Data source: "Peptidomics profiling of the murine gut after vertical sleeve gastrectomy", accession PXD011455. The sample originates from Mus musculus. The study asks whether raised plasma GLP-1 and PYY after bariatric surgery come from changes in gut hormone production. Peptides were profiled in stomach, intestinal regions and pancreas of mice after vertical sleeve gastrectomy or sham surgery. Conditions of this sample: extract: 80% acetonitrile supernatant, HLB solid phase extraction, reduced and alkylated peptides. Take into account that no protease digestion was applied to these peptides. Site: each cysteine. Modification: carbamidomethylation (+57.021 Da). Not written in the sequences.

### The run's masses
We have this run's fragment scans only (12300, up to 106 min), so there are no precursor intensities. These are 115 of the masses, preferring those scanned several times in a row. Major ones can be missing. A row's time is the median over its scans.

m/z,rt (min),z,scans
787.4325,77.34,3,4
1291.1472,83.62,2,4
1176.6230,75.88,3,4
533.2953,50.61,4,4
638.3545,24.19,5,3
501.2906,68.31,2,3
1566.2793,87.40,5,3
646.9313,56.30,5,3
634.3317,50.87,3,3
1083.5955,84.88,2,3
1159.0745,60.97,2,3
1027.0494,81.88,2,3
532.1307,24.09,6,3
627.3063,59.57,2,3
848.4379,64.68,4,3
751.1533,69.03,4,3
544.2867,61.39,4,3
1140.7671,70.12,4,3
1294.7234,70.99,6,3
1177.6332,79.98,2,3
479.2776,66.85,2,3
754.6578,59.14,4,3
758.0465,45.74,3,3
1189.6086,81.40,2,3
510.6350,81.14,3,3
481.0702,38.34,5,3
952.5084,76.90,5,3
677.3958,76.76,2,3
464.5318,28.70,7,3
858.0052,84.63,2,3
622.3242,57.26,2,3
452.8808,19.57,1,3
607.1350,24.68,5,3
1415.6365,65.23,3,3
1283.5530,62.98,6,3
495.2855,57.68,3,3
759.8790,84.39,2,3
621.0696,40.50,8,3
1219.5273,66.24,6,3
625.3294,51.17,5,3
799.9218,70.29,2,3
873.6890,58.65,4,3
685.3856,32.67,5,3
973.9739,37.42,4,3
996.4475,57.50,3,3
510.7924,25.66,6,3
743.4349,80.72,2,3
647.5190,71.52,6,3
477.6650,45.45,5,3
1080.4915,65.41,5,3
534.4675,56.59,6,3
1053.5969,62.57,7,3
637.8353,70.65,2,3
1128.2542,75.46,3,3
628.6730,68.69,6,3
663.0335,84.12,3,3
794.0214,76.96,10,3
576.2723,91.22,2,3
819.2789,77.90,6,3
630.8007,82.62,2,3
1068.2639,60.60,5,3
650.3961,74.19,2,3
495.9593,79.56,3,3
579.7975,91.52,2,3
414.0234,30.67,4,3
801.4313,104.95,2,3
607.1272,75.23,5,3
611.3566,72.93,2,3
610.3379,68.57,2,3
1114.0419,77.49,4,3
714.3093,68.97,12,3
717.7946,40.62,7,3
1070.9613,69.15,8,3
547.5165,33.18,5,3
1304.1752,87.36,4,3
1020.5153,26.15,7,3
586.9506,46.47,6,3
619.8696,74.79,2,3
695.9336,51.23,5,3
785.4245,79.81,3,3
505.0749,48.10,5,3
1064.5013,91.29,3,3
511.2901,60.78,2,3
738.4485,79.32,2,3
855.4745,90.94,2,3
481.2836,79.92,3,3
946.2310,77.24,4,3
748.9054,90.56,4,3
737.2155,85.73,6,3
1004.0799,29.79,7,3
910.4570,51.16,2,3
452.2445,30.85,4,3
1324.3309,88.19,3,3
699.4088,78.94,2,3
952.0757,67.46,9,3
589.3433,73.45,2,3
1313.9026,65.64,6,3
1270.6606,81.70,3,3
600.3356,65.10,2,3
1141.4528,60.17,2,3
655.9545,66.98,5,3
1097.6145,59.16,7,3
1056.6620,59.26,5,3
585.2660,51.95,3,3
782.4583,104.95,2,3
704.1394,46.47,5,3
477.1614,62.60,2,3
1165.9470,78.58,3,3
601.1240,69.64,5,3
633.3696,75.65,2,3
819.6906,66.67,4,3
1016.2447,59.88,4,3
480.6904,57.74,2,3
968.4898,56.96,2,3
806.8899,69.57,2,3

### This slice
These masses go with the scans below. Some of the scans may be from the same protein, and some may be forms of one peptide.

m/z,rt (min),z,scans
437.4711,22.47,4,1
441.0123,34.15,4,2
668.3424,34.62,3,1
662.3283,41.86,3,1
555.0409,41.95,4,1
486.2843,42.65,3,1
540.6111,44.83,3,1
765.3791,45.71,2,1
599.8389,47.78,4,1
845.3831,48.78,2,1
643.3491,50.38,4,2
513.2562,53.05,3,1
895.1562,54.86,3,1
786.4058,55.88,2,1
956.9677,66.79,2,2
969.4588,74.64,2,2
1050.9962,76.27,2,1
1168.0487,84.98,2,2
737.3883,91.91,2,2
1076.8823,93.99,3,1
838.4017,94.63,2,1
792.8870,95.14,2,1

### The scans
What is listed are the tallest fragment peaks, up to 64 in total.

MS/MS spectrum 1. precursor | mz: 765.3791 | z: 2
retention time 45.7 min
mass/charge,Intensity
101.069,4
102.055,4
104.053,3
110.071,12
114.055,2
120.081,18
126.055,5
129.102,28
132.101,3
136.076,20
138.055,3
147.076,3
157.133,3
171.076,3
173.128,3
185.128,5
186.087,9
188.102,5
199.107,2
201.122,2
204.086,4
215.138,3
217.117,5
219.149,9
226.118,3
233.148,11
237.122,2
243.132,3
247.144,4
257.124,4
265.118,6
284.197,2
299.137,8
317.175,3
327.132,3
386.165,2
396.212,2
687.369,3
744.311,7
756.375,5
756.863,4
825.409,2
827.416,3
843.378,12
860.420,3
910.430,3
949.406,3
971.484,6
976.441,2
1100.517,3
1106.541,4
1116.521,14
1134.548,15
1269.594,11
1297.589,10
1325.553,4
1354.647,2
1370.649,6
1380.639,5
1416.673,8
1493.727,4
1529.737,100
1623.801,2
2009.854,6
What each peak is: Imm-Q at 101.07 | b1 at 114.06 | y1 at 132.10 | Imm-Y at 136.08 | b2 at 171.08 | y2-H2O at 215.14 | y2 at 233.15 | b3 at 299.14 | b4 at 386.17 | y3 at 396.21 | y5 at 687.37 | b7 at 744.31 | precursor-H2O^2 at 756.38 | precursor-NH3^2 at 756.86 | b8 at 843.38 | b9 at 971.48 | a10 at 1106.54 | b10-H2O at 1116.52 | b10 at 1134.55 | b11 at 1297.59 | b12-H2O at 1380.64 | precursor at 1529.74
Putative peptide: [Acetyl]-AGQSDKDVKYYTL (near certain, 99%)

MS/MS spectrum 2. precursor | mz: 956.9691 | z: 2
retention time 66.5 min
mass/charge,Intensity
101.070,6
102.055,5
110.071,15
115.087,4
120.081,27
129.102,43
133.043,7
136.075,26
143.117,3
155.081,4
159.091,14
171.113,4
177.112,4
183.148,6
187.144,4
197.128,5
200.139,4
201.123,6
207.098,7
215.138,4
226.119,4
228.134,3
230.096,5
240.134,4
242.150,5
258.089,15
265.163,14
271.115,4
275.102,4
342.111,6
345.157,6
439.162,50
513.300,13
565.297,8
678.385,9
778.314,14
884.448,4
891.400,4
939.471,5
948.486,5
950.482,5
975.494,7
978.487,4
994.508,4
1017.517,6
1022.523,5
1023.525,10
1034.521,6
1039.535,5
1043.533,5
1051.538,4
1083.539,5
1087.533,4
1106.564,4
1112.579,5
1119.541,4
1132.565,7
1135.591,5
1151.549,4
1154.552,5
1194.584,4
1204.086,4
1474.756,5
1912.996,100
What each peak is: Imm-E at 102.06 | Imm-C(cam) at 133.04 | Imm-Y at 136.08 | y2 at 342.11 | b3 at 345.16 | y3 at 439.16 | y7 at 778.31 | y8 at 891.40 | b10 at 1022.52 | b15 at 1474.76
Putative peptide: LACLPPAGEILPNGAPCY (very likely, 90%)

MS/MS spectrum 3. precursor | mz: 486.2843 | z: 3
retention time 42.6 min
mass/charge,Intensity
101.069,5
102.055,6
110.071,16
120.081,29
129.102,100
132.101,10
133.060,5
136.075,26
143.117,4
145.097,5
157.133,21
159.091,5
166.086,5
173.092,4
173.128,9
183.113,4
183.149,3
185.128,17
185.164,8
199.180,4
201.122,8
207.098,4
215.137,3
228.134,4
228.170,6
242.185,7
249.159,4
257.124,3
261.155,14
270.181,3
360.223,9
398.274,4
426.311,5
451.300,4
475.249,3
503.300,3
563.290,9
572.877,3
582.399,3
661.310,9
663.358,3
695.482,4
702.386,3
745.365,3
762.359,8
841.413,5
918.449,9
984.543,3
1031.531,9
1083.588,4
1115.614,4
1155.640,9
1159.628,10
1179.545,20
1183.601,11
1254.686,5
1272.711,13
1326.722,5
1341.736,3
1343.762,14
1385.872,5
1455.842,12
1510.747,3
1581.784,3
What each peak is: y1 at 133.06 | a2 at 157.13 | b2 at 185.13 | y2 at 261.16 | internal LGV at 270.18 | y3 at 360.22 | internal KLGV at 398.27 | b4 at 426.31 | y4 at 475.25 | y6 at 661.31 | b7 at 695.48 | y7 at 762.36 | y9 at 918.45 | y10 at 1031.53 | y11 at 1159.63 | y12 at 1272.71 | y13-NH3 at 1326.72
Putative peptide: IALKLGVTADDVKN (near certain, 99%)

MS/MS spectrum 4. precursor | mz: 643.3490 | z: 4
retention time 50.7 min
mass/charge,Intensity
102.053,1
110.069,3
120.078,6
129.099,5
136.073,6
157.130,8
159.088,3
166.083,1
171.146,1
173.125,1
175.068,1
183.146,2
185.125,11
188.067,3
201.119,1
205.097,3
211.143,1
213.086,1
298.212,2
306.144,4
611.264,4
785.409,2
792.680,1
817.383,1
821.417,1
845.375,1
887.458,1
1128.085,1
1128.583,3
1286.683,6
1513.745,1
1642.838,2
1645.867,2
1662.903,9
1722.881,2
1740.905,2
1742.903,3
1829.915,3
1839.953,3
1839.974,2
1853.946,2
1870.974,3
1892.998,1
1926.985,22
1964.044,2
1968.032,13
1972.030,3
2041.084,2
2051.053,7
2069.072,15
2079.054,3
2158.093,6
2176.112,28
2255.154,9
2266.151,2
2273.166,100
What each peak is: Imm-H at 110.07 | y1 at 205.10 | internal LP at 211.14 | internal PD at 213.09 | b3 at 298.21 | y2 at 306.14 | internal PPDATE at 611.26 | y20-H2O^2 at 1128.09 | y20-H2O^2 M+1 at 1128.58 | y14-NH3 at 1645.87 | y14 at 1662.90 | y16 at 1893.00 | y17 at 1964.04 | y18 at 2079.05 | y19-H2O at 2158.09 | y19 at 2176.11 | y20-H2O at 2255.15 | y20 at 2273.17
Putative peptide: ALLPPDATEPHGQLVRDKVVQTW (very likely, 90%)

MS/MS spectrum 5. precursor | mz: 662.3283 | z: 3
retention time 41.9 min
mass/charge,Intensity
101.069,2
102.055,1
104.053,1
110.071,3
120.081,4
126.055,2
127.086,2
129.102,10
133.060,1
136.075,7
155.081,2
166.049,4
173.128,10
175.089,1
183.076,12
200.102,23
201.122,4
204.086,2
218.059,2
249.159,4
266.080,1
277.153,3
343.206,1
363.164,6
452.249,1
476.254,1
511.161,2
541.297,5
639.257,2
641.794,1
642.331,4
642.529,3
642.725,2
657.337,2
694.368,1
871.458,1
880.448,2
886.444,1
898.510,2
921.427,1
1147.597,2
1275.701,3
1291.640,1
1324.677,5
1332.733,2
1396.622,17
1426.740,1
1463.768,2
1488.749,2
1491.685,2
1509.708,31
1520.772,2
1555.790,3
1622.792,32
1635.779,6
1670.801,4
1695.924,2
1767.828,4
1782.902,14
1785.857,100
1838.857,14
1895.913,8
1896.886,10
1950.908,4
What each peak is: Imm-Q at 101.07 | Imm-E at 102.06 | Imm-M at 104.05 | Imm-Y at 136.08 | internal LS-CO at 173.13 | b2-NH3 at 183.08 | b2 at 200.10 | internal LS at 201.12 | internal GC at 218.06 | internal YL-CO at 249.16 | y2 at 266.08 | internal YL at 277.15 | b3 at 363.16 | b4 at 476.25 | y5 at 511.16 | y6 at 639.26 | y12^2 at 641.79 | y13 at 1396.62 | y14-H2O at 1491.69 | y14 at 1509.71 | y15 at 1622.79 | y16-H2O at 1767.83 | y16 at 1785.86 | y17-H2O at 1895.91 | y17-NH3 at 1896.89
Putative peptide: AQYLINARLSSEKGMGCS (very likely, 90%)

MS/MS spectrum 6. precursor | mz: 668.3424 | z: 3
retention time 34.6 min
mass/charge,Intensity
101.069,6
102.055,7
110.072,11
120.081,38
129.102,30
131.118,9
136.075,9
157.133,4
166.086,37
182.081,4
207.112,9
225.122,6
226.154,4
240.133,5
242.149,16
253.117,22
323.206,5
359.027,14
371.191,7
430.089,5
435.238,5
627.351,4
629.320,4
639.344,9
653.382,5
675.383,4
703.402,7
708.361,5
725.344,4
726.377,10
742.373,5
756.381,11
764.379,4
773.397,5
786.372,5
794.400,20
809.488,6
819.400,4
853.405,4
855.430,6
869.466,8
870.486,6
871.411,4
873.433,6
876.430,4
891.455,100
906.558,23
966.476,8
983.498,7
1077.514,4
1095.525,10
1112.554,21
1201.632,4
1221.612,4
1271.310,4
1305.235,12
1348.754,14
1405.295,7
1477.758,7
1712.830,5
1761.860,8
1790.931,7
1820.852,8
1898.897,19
What each peak is: Imm-Q at 101.07 | Imm-E at 102.06 | Imm-F at 120.08 | y1 at 166.09 | b2-NH3 at 225.12 | internal PK at 226.15 | b2 at 242.15 | y2 at 253.12 | internal PPK at 323.21 | b3 at 371.19 | b7^2 at 435.24 | internal PKQSTS at 629.32 | internal PPKQST at 639.34 | b6 at 756.38 | b13-NH3^2 at 773.40 | y7 at 794.40 | b7 at 869.47 | y8 at 891.46 | b8-NH3 at 966.48 | b9-NH3 at 1095.53 | b9 at 1112.55 | y15 at 1761.86
Putative peptide: LQEKQELNEPPKQSTSF (near certain, 99%)

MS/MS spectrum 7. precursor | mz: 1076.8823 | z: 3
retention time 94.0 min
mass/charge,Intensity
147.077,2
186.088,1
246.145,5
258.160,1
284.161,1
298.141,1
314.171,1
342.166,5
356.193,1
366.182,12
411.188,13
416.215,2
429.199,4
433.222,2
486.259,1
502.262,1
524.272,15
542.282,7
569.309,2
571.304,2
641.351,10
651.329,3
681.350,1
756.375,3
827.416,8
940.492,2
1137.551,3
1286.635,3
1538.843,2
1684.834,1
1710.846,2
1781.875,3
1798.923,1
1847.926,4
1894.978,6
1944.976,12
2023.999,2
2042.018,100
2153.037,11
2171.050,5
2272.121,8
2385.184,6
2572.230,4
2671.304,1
What each peak is: internal FRE at 433.22 | internal RDNR at 542.28 | y6-NH3 at 756.38 | b6 at 827.42 | b7 at 940.49 | b14 at 1894.98 | b15-H2O at 2024.00 | b15 at 2042.02 | y17-NH3 at 2272.12 | y18-NH3 at 2385.18
Putative peptide: EEQQRRLQERDNRRFREEVELRQE (toss-up, 55%)

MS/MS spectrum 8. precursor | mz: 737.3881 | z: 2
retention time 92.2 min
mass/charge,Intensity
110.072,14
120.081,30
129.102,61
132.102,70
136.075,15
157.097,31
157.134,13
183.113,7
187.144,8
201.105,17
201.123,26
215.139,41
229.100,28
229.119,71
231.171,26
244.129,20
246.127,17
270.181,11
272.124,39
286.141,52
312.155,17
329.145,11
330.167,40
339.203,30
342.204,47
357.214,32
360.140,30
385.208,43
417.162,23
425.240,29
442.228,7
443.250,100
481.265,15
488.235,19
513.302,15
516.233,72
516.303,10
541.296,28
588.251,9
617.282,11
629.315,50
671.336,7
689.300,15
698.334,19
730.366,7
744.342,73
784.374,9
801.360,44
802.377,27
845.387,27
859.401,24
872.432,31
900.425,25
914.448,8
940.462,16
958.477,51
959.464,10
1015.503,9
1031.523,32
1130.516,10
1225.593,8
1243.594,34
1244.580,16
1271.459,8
What each peak is: y1 at 132.10 | a2 at 201.12 | b2 at 229.12 | y2 at 231.17 | y3-H2O at 270.18 | internal DGV at 272.12 | internal LDG at 286.14 | internal DIT-H2O at 312.16 | internal DIT at 330.17 | b3 at 342.20 | internal PMM at 360.14 | y4-H2O at 385.21 | internal PMMG at 417.16 | b4-H2O at 425.24 | b4 at 443.25 | internal PMMGV at 516.23 | y5 at 516.30 | internal PMMGVL at 629.32 | b6 at 671.34 | b7-H2O at 784.37 | b7 at 802.38 | b8 at 859.40 | b9-H2O at 940.46 | b9 at 958.48 | y10 at 1031.52 | b12-H2O at 1225.59 | b12 at 1243.59
Putative peptide: LDITPMMGVLDGVL (near certain, 99%)

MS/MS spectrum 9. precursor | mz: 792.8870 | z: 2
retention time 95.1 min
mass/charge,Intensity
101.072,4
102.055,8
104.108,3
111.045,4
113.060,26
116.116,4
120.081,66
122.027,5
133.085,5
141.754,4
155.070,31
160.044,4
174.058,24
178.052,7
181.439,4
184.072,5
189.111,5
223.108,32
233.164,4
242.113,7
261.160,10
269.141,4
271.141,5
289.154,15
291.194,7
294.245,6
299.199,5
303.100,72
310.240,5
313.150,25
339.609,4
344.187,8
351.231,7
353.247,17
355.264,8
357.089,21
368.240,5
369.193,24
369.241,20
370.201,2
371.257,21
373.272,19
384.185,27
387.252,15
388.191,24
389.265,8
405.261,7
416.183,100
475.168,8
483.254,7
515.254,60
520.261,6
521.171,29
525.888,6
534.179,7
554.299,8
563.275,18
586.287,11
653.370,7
What each peak is: Imm-Q at 101.07 | Imm-E at 102.06 | Imm-F at 120.08 | b1 at 174.06 | y2 at 223.11 | internal LF-CO at 233.16 | internal LF at 261.16 | b2 at 303.10 | a3 at 388.19 | b3 at 416.18 | b4 at 515.25 | b5 at 586.29
Putative peptide: [Acetyl]-MELVAGSYEQVLFG (very likely, 90%)

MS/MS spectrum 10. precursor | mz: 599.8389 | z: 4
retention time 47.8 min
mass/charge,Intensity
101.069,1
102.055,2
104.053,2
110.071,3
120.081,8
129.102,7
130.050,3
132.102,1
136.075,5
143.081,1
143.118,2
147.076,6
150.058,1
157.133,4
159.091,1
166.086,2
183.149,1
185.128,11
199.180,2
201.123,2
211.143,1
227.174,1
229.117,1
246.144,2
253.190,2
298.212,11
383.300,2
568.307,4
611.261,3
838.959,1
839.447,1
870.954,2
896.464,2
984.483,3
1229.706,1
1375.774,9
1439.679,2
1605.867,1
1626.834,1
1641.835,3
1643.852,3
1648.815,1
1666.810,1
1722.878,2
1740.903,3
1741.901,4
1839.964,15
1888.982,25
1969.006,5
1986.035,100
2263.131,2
What each peak is: Imm-Q at 101.07 | Imm-E at 102.06 | Imm-H at 110.07 | y1-NH3 at 130.05 | y1 at 147.08 | a2 at 157.13 | internal LP-CO at 183.15 | b2 at 185.13 | internal LL-CO at 199.18 | internal LP at 211.14 | internal LL at 227.17 | y2-NH3 at 229.12 | y2 at 246.14 | b3 at 298.21 | internal PPDATE at 611.26 | y15^2 at 838.96 | y16^2 at 896.46 | y12 at 1375.77 | y14 at 1605.87 | y17 at 1888.98 | y18-NH3 at 1969.01 | y18 at 1986.04
Putative peptide: LALLPPDATEPHGQLVRDKVVQ (very likely, 90%)

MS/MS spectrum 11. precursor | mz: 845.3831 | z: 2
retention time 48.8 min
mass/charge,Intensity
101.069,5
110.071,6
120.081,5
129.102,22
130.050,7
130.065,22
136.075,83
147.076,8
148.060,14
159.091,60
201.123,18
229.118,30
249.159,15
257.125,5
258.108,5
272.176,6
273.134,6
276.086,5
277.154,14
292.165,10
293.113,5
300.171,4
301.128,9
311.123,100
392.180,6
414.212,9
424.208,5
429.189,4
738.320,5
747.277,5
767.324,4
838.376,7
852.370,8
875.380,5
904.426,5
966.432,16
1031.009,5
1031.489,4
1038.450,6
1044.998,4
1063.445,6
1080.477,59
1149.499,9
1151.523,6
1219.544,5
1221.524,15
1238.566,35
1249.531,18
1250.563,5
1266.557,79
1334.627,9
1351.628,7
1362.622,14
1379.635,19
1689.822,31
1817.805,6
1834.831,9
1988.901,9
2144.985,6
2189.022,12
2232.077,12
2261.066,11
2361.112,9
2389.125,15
What each peak is: Imm-Q at 101.07 | y1-H2O at 130.05 | Imm-Y at 136.08 | y1 at 148.06 | Imm-W at 159.09 | a2 at 201.12 | b2 at 229.12 | internal IY-CO at 249.16 | internal WI-CO at 272.18 | internal NW-CO at 273.13 | internal IY at 277.15 | internal YK at 292.17 | y2-H2O at 293.11 | internal WI at 300.17 | internal NW at 301.13 | y2 at 311.12 | b3 at 392.18 | internal NWI at 414.21 | y3 at 424.21 | internal QNW at 429.19 | b7 at 838.38 | b8 at 966.43 | b9-NH3 at 1063.45 | b9 at 1080.48 | a10 at 1238.57 | b10-NH3 at 1249.53 | b10 at 1266.56 | b11-NH3 at 1362.62 | b11 at 1379.64
Putative peptide: VEYKSCAQNWIYE (near certain, 99%)

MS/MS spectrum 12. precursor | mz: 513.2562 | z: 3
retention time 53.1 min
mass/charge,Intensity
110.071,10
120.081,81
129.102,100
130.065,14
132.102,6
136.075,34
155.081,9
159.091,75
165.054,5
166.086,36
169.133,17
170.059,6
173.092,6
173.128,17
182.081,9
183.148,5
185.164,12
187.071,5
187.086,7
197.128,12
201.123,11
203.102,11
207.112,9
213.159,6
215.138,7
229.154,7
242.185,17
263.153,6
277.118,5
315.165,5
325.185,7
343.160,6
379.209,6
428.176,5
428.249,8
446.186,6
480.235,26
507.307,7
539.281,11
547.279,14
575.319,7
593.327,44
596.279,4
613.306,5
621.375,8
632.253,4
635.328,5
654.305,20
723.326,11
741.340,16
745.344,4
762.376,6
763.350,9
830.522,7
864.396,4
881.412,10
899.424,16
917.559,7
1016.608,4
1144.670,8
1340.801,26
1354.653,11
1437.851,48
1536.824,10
What each peak is: Imm-F at 120.08 | Imm-W at 159.09 | y1 at 166.09 | a2 at 173.09 | y2-H2O at 277.12 | internal KGE at 315.17 | internal ALKD at 428.25 | internal KDDS at 446.19 | b5-H2O at 539.28 | y5-H2O at 575.32 | y5 at 593.33 | b11-H2O^2 at 613.31 | b6-H2O at 654.31 | b7-H2O at 741.34 | y6-NH3 at 762.38 | b12-H2O at 1354.65
Putative peptide: EALKDDSWLKGEF (toss-up, 60%)

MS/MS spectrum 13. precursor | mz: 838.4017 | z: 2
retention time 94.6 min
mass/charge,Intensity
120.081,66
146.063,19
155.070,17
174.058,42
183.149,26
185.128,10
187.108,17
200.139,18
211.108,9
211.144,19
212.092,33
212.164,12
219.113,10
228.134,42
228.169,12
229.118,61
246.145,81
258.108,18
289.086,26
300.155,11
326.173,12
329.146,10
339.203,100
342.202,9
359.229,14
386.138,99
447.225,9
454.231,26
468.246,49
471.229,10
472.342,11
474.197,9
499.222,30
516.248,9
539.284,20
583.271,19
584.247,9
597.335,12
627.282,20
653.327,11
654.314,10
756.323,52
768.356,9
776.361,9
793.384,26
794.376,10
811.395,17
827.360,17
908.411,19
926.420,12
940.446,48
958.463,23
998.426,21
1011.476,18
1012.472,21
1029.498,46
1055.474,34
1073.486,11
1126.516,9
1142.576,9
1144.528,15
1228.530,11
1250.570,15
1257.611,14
What each peak is: Imm-F at 120.08 | a1 at 146.06 | b1 at 174.06 | y2-H2O at 228.13 | y2-NH3 at 229.12 | y2 at 246.15 | b2 at 289.09 | internal DPL at 326.17 | internal QEA at 329.15 | internal PLQ at 339.20 | y3-NH3 at 342.20 | y3 at 359.23 | b3 at 386.14 | internal DPLQ at 454.23 | internal PLQE at 468.25 | a4 at 471.23 | b4 at 499.22 | internal PLQEA at 539.28 | b5 at 627.28 | internal PLQEAN at 653.33 | b6 at 756.32 | b7 at 827.36 | b9 at 998.43 | b11-H2O at 1228.53
Putative peptide: [Acetyl]-MDPLQEANGTFALNL (near certain, 99%)

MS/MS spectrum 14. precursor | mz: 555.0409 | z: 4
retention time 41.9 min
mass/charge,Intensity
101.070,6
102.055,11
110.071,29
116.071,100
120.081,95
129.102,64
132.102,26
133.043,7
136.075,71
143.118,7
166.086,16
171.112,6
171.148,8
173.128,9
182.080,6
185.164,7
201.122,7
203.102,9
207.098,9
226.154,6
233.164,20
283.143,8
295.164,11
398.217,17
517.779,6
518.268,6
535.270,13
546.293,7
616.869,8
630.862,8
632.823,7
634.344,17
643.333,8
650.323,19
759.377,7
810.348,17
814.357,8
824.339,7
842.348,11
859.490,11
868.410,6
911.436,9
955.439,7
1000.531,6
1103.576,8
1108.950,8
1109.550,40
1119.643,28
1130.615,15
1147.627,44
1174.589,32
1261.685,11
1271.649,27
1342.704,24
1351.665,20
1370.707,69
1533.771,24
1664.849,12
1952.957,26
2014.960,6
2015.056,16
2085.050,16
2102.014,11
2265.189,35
What each peak is: Imm-H at 110.07 | y1 at 116.07 | Imm-F at 120.08 | Imm-C(cam) at 133.04 | y2 at 203.10 | a2 at 233.16 | b3 at 398.22 | b9^2 at 517.78 | y18^4 at 518.27 | b4 at 535.27 | b11^2 at 630.86 | b5 at 634.34 | b16^3 at 643.33 | y6 at 650.32 | y7 at 810.35 | a10 at 1119.64 | b10-NH3 at 1130.62 | b10 at 1147.63 | y15-H2O at 1664.85 | b17 at 2015.06 | b18-NH3 at 2085.05
Putative peptide: FIHHVKTNGILFCGRFSSP (near certain, 99%)

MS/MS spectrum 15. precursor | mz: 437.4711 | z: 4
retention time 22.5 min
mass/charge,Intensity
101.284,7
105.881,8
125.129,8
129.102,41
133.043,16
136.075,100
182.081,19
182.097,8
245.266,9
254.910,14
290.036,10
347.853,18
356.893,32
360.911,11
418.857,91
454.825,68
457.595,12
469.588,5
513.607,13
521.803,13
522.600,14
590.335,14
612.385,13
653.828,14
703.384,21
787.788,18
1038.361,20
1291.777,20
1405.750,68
What each peak is: Imm-C(cam) at 133.04 | Imm-Y at 136.08 | y1 at 182.08 | b8^2 at 521.80 | b12^3 at 522.60 | b9^2 at 590.34 | b5 at 612.39 | b11^2 at 703.38 | b11 at 1405.75
Putative peptide: VKLRDHHRHPECY (very likely, 85%)

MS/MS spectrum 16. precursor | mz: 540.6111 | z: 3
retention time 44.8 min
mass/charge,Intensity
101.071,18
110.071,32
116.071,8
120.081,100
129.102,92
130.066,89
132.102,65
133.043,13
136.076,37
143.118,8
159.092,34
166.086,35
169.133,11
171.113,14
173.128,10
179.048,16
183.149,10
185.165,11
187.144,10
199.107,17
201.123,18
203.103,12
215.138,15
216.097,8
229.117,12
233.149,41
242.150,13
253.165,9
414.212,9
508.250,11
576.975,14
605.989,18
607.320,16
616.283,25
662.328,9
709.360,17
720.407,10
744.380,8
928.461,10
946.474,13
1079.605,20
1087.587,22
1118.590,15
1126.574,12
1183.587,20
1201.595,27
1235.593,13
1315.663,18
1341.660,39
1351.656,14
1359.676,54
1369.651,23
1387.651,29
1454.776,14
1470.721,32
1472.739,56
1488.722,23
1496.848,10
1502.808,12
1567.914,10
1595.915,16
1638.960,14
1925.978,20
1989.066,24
What each peak is: y1 at 132.10 | Imm-C(cam) at 133.04 | Imm-W at 159.09 | y2-H2O at 215.14 | y2 at 233.15 | b7-H2O^2 at 414.21 | b5 at 616.28 | b6 at 744.38 | b8-H2O at 928.46 | b8 at 946.47 | b11-H2O at 1183.59 | b11 at 1201.60 | b12-H2O at 1369.65 | b13-H2O at 1470.72 | b13 at 1488.72
Putative peptide: ARLCDKTTPTGWTL (very likely, 90%)

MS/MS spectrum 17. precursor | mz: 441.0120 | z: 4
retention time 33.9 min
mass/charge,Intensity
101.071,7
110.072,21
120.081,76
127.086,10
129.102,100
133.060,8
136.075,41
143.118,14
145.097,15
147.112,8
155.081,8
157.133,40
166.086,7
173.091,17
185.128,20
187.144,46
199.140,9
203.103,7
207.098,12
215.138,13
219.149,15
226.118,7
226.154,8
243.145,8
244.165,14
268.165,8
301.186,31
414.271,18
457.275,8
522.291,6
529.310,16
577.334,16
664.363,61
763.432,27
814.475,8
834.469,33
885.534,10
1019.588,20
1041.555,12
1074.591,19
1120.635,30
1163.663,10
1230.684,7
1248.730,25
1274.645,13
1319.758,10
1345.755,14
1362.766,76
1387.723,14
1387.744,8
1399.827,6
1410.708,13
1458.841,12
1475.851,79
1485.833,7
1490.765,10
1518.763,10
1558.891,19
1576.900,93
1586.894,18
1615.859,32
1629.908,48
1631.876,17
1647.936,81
What each peak is: internal GP-CO at 127.09 | y1-H2O at 129.10 | Imm-Y at 136.08 | internal AT-CO at 145.10 | y1 at 147.11 | internal GP at 155.08 | a2 at 157.13 | internal AT at 173.09 | b2 at 185.13 | internal TL-CO at 187.14 | internal TL at 215.14 | y2-H2O at 226.15 | internal NK at 243.15 | y2 at 244.17 | b3-H2O at 268.17 | y3 at 301.19 | y4 at 414.27 | internal TLNK at 457.28 | y5 at 577.33 | y6 at 664.36 | y7 at 763.43 | y8 at 834.47 | y10 at 1019.59 | y11 at 1120.64 | y12 at 1248.73 | y13-NH3 at 1345.76 | y13 at 1362.77 | y14-NH3 at 1458.84 | y14 at 1475.85 | y15-H2O at 1558.89 | y15 at 1576.90 | y16 at 1647.94
Putative peptide: LATLNKTGKAVSYLGPK (near certain, 99%)

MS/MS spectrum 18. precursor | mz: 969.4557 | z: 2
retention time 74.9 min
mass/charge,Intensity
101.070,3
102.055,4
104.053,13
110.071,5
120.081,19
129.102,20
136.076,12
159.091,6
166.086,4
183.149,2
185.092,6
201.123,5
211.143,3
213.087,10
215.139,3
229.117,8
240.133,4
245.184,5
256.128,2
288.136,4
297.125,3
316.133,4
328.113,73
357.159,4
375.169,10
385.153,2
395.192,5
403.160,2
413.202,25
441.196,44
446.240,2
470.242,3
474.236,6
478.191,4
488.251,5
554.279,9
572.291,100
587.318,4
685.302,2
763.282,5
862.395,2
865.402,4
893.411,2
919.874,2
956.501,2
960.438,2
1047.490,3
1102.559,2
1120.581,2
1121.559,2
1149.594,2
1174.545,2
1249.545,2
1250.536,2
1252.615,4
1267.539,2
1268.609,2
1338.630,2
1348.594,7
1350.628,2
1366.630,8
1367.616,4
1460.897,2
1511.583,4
What each peak is: Imm-M at 104.05 | Imm-Y at 136.08 | y2 at 245.18 | internal MGV at 288.14 | internal PDD at 328.11 | b4-H2O at 357.16 | b4 at 375.17 | internal PDDL at 441.20 | a5 at 446.24 | b5 at 474.24 | y5-H2O at 554.28 | y5 at 572.29 | b6 at 587.32 | b10 at 960.44 | b11 at 1047.49 | b13-H2O at 1249.55 | b13-NH3 at 1250.54 | b13 at 1267.54 | a14 at 1338.63 | b14-H2O at 1348.59 | b14 at 1366.63
Putative peptide: VSMGVISDGNSYGVPDDLL (very likely, 90%)

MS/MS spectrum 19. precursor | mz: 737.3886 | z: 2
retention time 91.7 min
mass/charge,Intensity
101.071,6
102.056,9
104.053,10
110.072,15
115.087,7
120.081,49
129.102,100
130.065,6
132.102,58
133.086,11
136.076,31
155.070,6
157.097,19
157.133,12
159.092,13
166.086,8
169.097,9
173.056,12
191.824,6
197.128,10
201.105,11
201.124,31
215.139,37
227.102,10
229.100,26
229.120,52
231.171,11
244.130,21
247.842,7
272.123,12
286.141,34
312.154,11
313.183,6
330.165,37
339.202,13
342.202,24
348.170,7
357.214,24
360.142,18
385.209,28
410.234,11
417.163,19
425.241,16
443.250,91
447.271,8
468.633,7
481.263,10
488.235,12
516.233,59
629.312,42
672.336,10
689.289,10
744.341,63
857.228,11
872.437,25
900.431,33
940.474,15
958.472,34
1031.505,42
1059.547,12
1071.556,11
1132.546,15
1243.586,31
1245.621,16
Same precursor as scan 8. Recurring here: that scan's b2, b3, b4, b9, y1 and y2.
What each peak is: Imm-M at 104.05 | y1 at 132.10 | a2 at 201.12 | b2 at 229.12 | y2 at 231.17 | internal DGV at 272.12 | internal LDG at 286.14 | internal DIT-H2O at 312.15 | internal DIT at 330.17 | b3 at 342.20 | internal PMM at 360.14 | y4-H2O at 385.21 | internal PMMG at 417.16 | b4-H2O at 425.24 | b4 at 443.25 | internal PMMGV at 516.23 | internal PMMGVL at 629.31 | b9-H2O at 940.47 | b9 at 958.47 | b10 at 1071.56
Putative peptide: LDITPMMGVLDGVL (near certain, 99%)

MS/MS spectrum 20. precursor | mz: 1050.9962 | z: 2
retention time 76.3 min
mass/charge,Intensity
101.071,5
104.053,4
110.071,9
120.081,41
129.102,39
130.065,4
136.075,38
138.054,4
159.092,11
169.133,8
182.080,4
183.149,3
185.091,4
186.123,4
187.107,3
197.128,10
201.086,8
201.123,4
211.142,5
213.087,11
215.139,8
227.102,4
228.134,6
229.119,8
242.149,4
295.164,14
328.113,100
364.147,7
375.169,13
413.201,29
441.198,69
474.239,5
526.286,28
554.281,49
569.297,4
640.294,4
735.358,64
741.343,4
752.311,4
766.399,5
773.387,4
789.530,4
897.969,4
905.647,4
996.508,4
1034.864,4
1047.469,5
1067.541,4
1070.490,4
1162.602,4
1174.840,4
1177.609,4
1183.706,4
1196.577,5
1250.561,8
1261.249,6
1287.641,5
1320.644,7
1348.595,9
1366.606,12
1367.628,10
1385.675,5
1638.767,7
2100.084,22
Relative to scan 18, the neutral mass is about 163.08 Da heavier. The peaks in common include scan 18's b4, b5, b11 and b14. Shifted by that mass: that scan's y5 to 735.36 (y6 here).
What each peak is: Imm-M at 104.05 | Imm-Y at 136.08 | y1 at 182.08 | b2 at 187.11 | y2 at 295.16 | internal PDD at 328.11 | b4 at 375.17 | internal PDDL at 441.20 | b5 at 474.24 | internal PDDLL at 554.28 | y6 at 735.36 | b11 at 1047.47 | b13-NH3 at 1250.56 | b14-H2O at 1348.60 | b14 at 1366.61
Putative peptide: VSMGVISDGNSYGVPDDLLY (very likely, 90%)

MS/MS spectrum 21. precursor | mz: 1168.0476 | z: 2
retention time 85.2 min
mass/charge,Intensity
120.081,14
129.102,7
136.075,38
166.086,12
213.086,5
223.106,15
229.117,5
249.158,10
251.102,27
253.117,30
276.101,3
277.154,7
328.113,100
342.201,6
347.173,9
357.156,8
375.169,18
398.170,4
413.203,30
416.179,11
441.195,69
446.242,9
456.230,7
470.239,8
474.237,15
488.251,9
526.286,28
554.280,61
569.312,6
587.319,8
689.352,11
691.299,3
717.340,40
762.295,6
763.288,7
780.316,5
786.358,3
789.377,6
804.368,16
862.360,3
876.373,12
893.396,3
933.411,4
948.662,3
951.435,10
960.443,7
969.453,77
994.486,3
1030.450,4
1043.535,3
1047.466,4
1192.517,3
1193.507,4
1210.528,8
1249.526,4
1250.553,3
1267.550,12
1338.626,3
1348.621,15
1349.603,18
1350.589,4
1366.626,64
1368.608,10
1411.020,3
Relative to scan 20, this peptide measures about 234.10 Da heavier. The peaks in common include that scan's b4, b5, b11 and b14. Shifted by that mass: scan 20's y1 to 416.18 (y3 here), y6 to 969.45 (y8 here).
What each peak is: Imm-F at 120.08 | Imm-Y at 136.08 | y1 at 166.09 | internal PD at 213.09 | internal SY-CO at 223.11 | internal DL at 229.12 | internal LY-CO at 249.16 | internal SY at 251.10 | y2 at 253.12 | internal SMG at 276.10 | internal LY at 277.15 | internal PDD at 328.11 | internal DLL at 342.20 | a4 at 347.17 | b4-H2O at 357.16 | b4 at 375.17 | y3-H2O at 398.17 | y3 at 416.18 | internal PDDL at 441.20 | a5 at 446.24 | b5-H2O at 456.23 | b5 at 474.24 | internal PDDLL at 554.28 | b6-H2O at 569.31 | b6 at 587.32 | internal PDDLLY at 717.34 | b8 at 789.38 | y8-H2O at 951.44 | b10 at 960.44 | y8 at 969.45 | b11-NH3 at 1030.45 | b11 at 1047.47 | b12-H2O at 1192.52 | b12-NH3 at 1193.51 | b12 at 1210.53 | b13 at 1267.55 | a14 at 1338.63 | b14-H2O at 1348.62 | b14-NH3 at 1349.60 | b14 at 1366.63
Putative peptide: VSMGVISDGNSYGVPDDLLYSF (near certain, 99%)

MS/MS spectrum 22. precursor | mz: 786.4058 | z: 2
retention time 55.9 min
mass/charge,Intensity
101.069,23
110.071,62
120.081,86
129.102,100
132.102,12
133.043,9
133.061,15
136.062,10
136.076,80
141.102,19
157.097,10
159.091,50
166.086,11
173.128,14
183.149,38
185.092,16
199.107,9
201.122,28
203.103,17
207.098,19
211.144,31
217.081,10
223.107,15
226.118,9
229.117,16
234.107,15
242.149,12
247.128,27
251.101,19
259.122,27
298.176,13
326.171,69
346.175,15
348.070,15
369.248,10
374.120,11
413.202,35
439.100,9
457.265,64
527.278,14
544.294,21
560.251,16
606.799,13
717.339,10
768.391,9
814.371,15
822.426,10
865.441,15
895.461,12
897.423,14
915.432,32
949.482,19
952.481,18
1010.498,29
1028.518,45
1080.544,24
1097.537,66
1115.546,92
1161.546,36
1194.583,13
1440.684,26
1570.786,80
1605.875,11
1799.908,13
What each peak is: Imm-Q at 101.07 | Imm-H at 110.07 | y1 at 132.10 | Imm-Y at 136.08 | a2 at 223.11 | y2-H2O at 229.12 | y2 at 247.13 | b2 at 251.10 | internal ISP at 298.18 | internal PLD at 326.17 | b3-H2O at 346.18 | internal SPLD at 413.20 | y4 at 457.27 | y5 at 544.29 | b11^2 at 606.80 | b7 at 814.37 | b8-H2O at 897.42 | b8 at 915.43 | b9-H2O at 1010.50 | b9 at 1028.52 | b10-H2O at 1097.54 | b10 at 1115.55 | b11-H2O at 1194.58 | b13 at 1440.68
Putative peptide: YSIQGQHTISPLDL (near certain, 99%)

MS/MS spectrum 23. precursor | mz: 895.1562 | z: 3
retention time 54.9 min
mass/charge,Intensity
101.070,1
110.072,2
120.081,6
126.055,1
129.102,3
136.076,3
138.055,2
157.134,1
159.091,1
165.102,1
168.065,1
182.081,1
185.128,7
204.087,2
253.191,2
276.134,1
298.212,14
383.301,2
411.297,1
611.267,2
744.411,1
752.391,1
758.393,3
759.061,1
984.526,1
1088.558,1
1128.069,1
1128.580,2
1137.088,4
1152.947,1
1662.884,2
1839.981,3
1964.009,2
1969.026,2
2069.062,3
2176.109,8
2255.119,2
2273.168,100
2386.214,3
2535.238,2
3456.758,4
Compared with scan 4, this peptide measures about 113.08 Da heavier. The peaks in common include that scan's y14, y17, y19 and y20. Moved by the same mass: that scan's b3 to 411.30 (b4 here).
What each peak is: Imm-Q at 101.07 | Imm-H at 110.07 | a2 at 157.13 | Imm-W at 159.09 | b2 at 185.13 | b3 at 298.21 | a4 at 383.30 | b4 at 411.30 | internal PPDATE at 611.27 | y19^2 at 1088.56 | y20-H2O^2 at 1128.07 | y20-NH3^2 at 1128.58 | y20^2 at 1137.09 | y14 at 1662.88 | y17 at 1964.01 | y19 at 2176.11 | y20 at 2273.17
Putative peptide: LALLPPDATEPHGQLVRDKVVQTW (very likely, 90%)

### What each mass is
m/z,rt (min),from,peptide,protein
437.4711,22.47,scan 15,VKLRDHHRHPECY,Pdlim1
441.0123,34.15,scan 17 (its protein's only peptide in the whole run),LATLNKTGKAVSYLGPK,Atox1 (rests on one peptide)
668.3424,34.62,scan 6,LQEKQELNEPPKQSTSF,Pdlim1
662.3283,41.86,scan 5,AQYLINARLSSEKGMGCS,Pcbp1
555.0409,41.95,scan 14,FIHHVKTNGILFCGRFSSP,Serpinb6
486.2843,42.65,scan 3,IALKLGVTADDVKN,Mdh1
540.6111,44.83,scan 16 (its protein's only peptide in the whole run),ARLCDKTTPTGWTL,Ckmt1 (rests on one peptide)
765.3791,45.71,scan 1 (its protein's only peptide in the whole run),[Acetyl]-AGQSDKDVKYYTL,Cyb5a (rests on one peptide)
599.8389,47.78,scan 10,LALLPPDATEPHGQLVRDKVVQ,Cbr3
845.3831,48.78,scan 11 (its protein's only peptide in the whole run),VEYKSCAQNWIYE,Nme1 (rests on one peptide)
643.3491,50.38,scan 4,ALLPPDATEPHGQLVRDKVVQTW,Cbr3
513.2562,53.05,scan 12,EALKDDSWLKGEF (uncertain),"Mdh1, if the peptide is right"
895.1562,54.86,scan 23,LALLPPDATEPHGQLVRDKVVQTW,Cbr3
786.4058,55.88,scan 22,YSIQGQHTISPLDL,Pcbp1
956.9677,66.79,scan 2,LACLPPAGEILPNGAPCY,Cela3b
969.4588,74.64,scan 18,VSMGVISDGNSYGVPDDLL,Mdh1
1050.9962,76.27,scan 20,VSMGVISDGNSYGVPDDLLY,Mdh1
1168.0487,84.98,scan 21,VSMGVISDGNSYGVPDDLLYSF,Mdh1
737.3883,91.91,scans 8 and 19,LDITPMMGVLDGVL,Mdh1
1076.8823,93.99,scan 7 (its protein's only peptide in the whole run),EEQQRRLQERDNRRFREEVELRQE (uncertain),"Tchh, if the peptide is right (rests on one peptide)"
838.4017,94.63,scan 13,[Acetyl]-MDPLQEANGTFALNL,Serpinb6
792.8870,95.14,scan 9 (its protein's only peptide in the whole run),[Acetyl]-MELVAGSYEQVLFG,Pak1ip1 (rests on one peptide)

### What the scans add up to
- Scans 3, 8, 18, 19, 20 and 21: 5 peptides of Malate dehydrogenase, cytoplasmic (Mdh1, P14152). These scans cover residues 41-54, 167-180 and 267-288 of its 334 residues. Scan 12 may belong here too.
- Scans 4, 10 and 23: 3 peptides of Carbonyl reductase [NADPH] 3 (Cbr3, Q8K354). These scans cover residues 254-277 of its 277 residues.
- Scans 5 and 22: 2 peptides of Poly(rC)-binding protein 1 (Pcbp1, P60335). These scans cover residues 222-235 and 339-356 of its 356 residues.
- Scans 6 and 15: 2 peptides of PDZ and LIM domain protein 1 (Pdlim1, O70400). These scans cover residues 198-214 and 270-282 of its 327 residues.
- Scans 13 and 14: 2 peptides of Serpin B6 (Serpinb6, Q60854). These scans cover residues 1-15 and 360-378 of its 378 residues.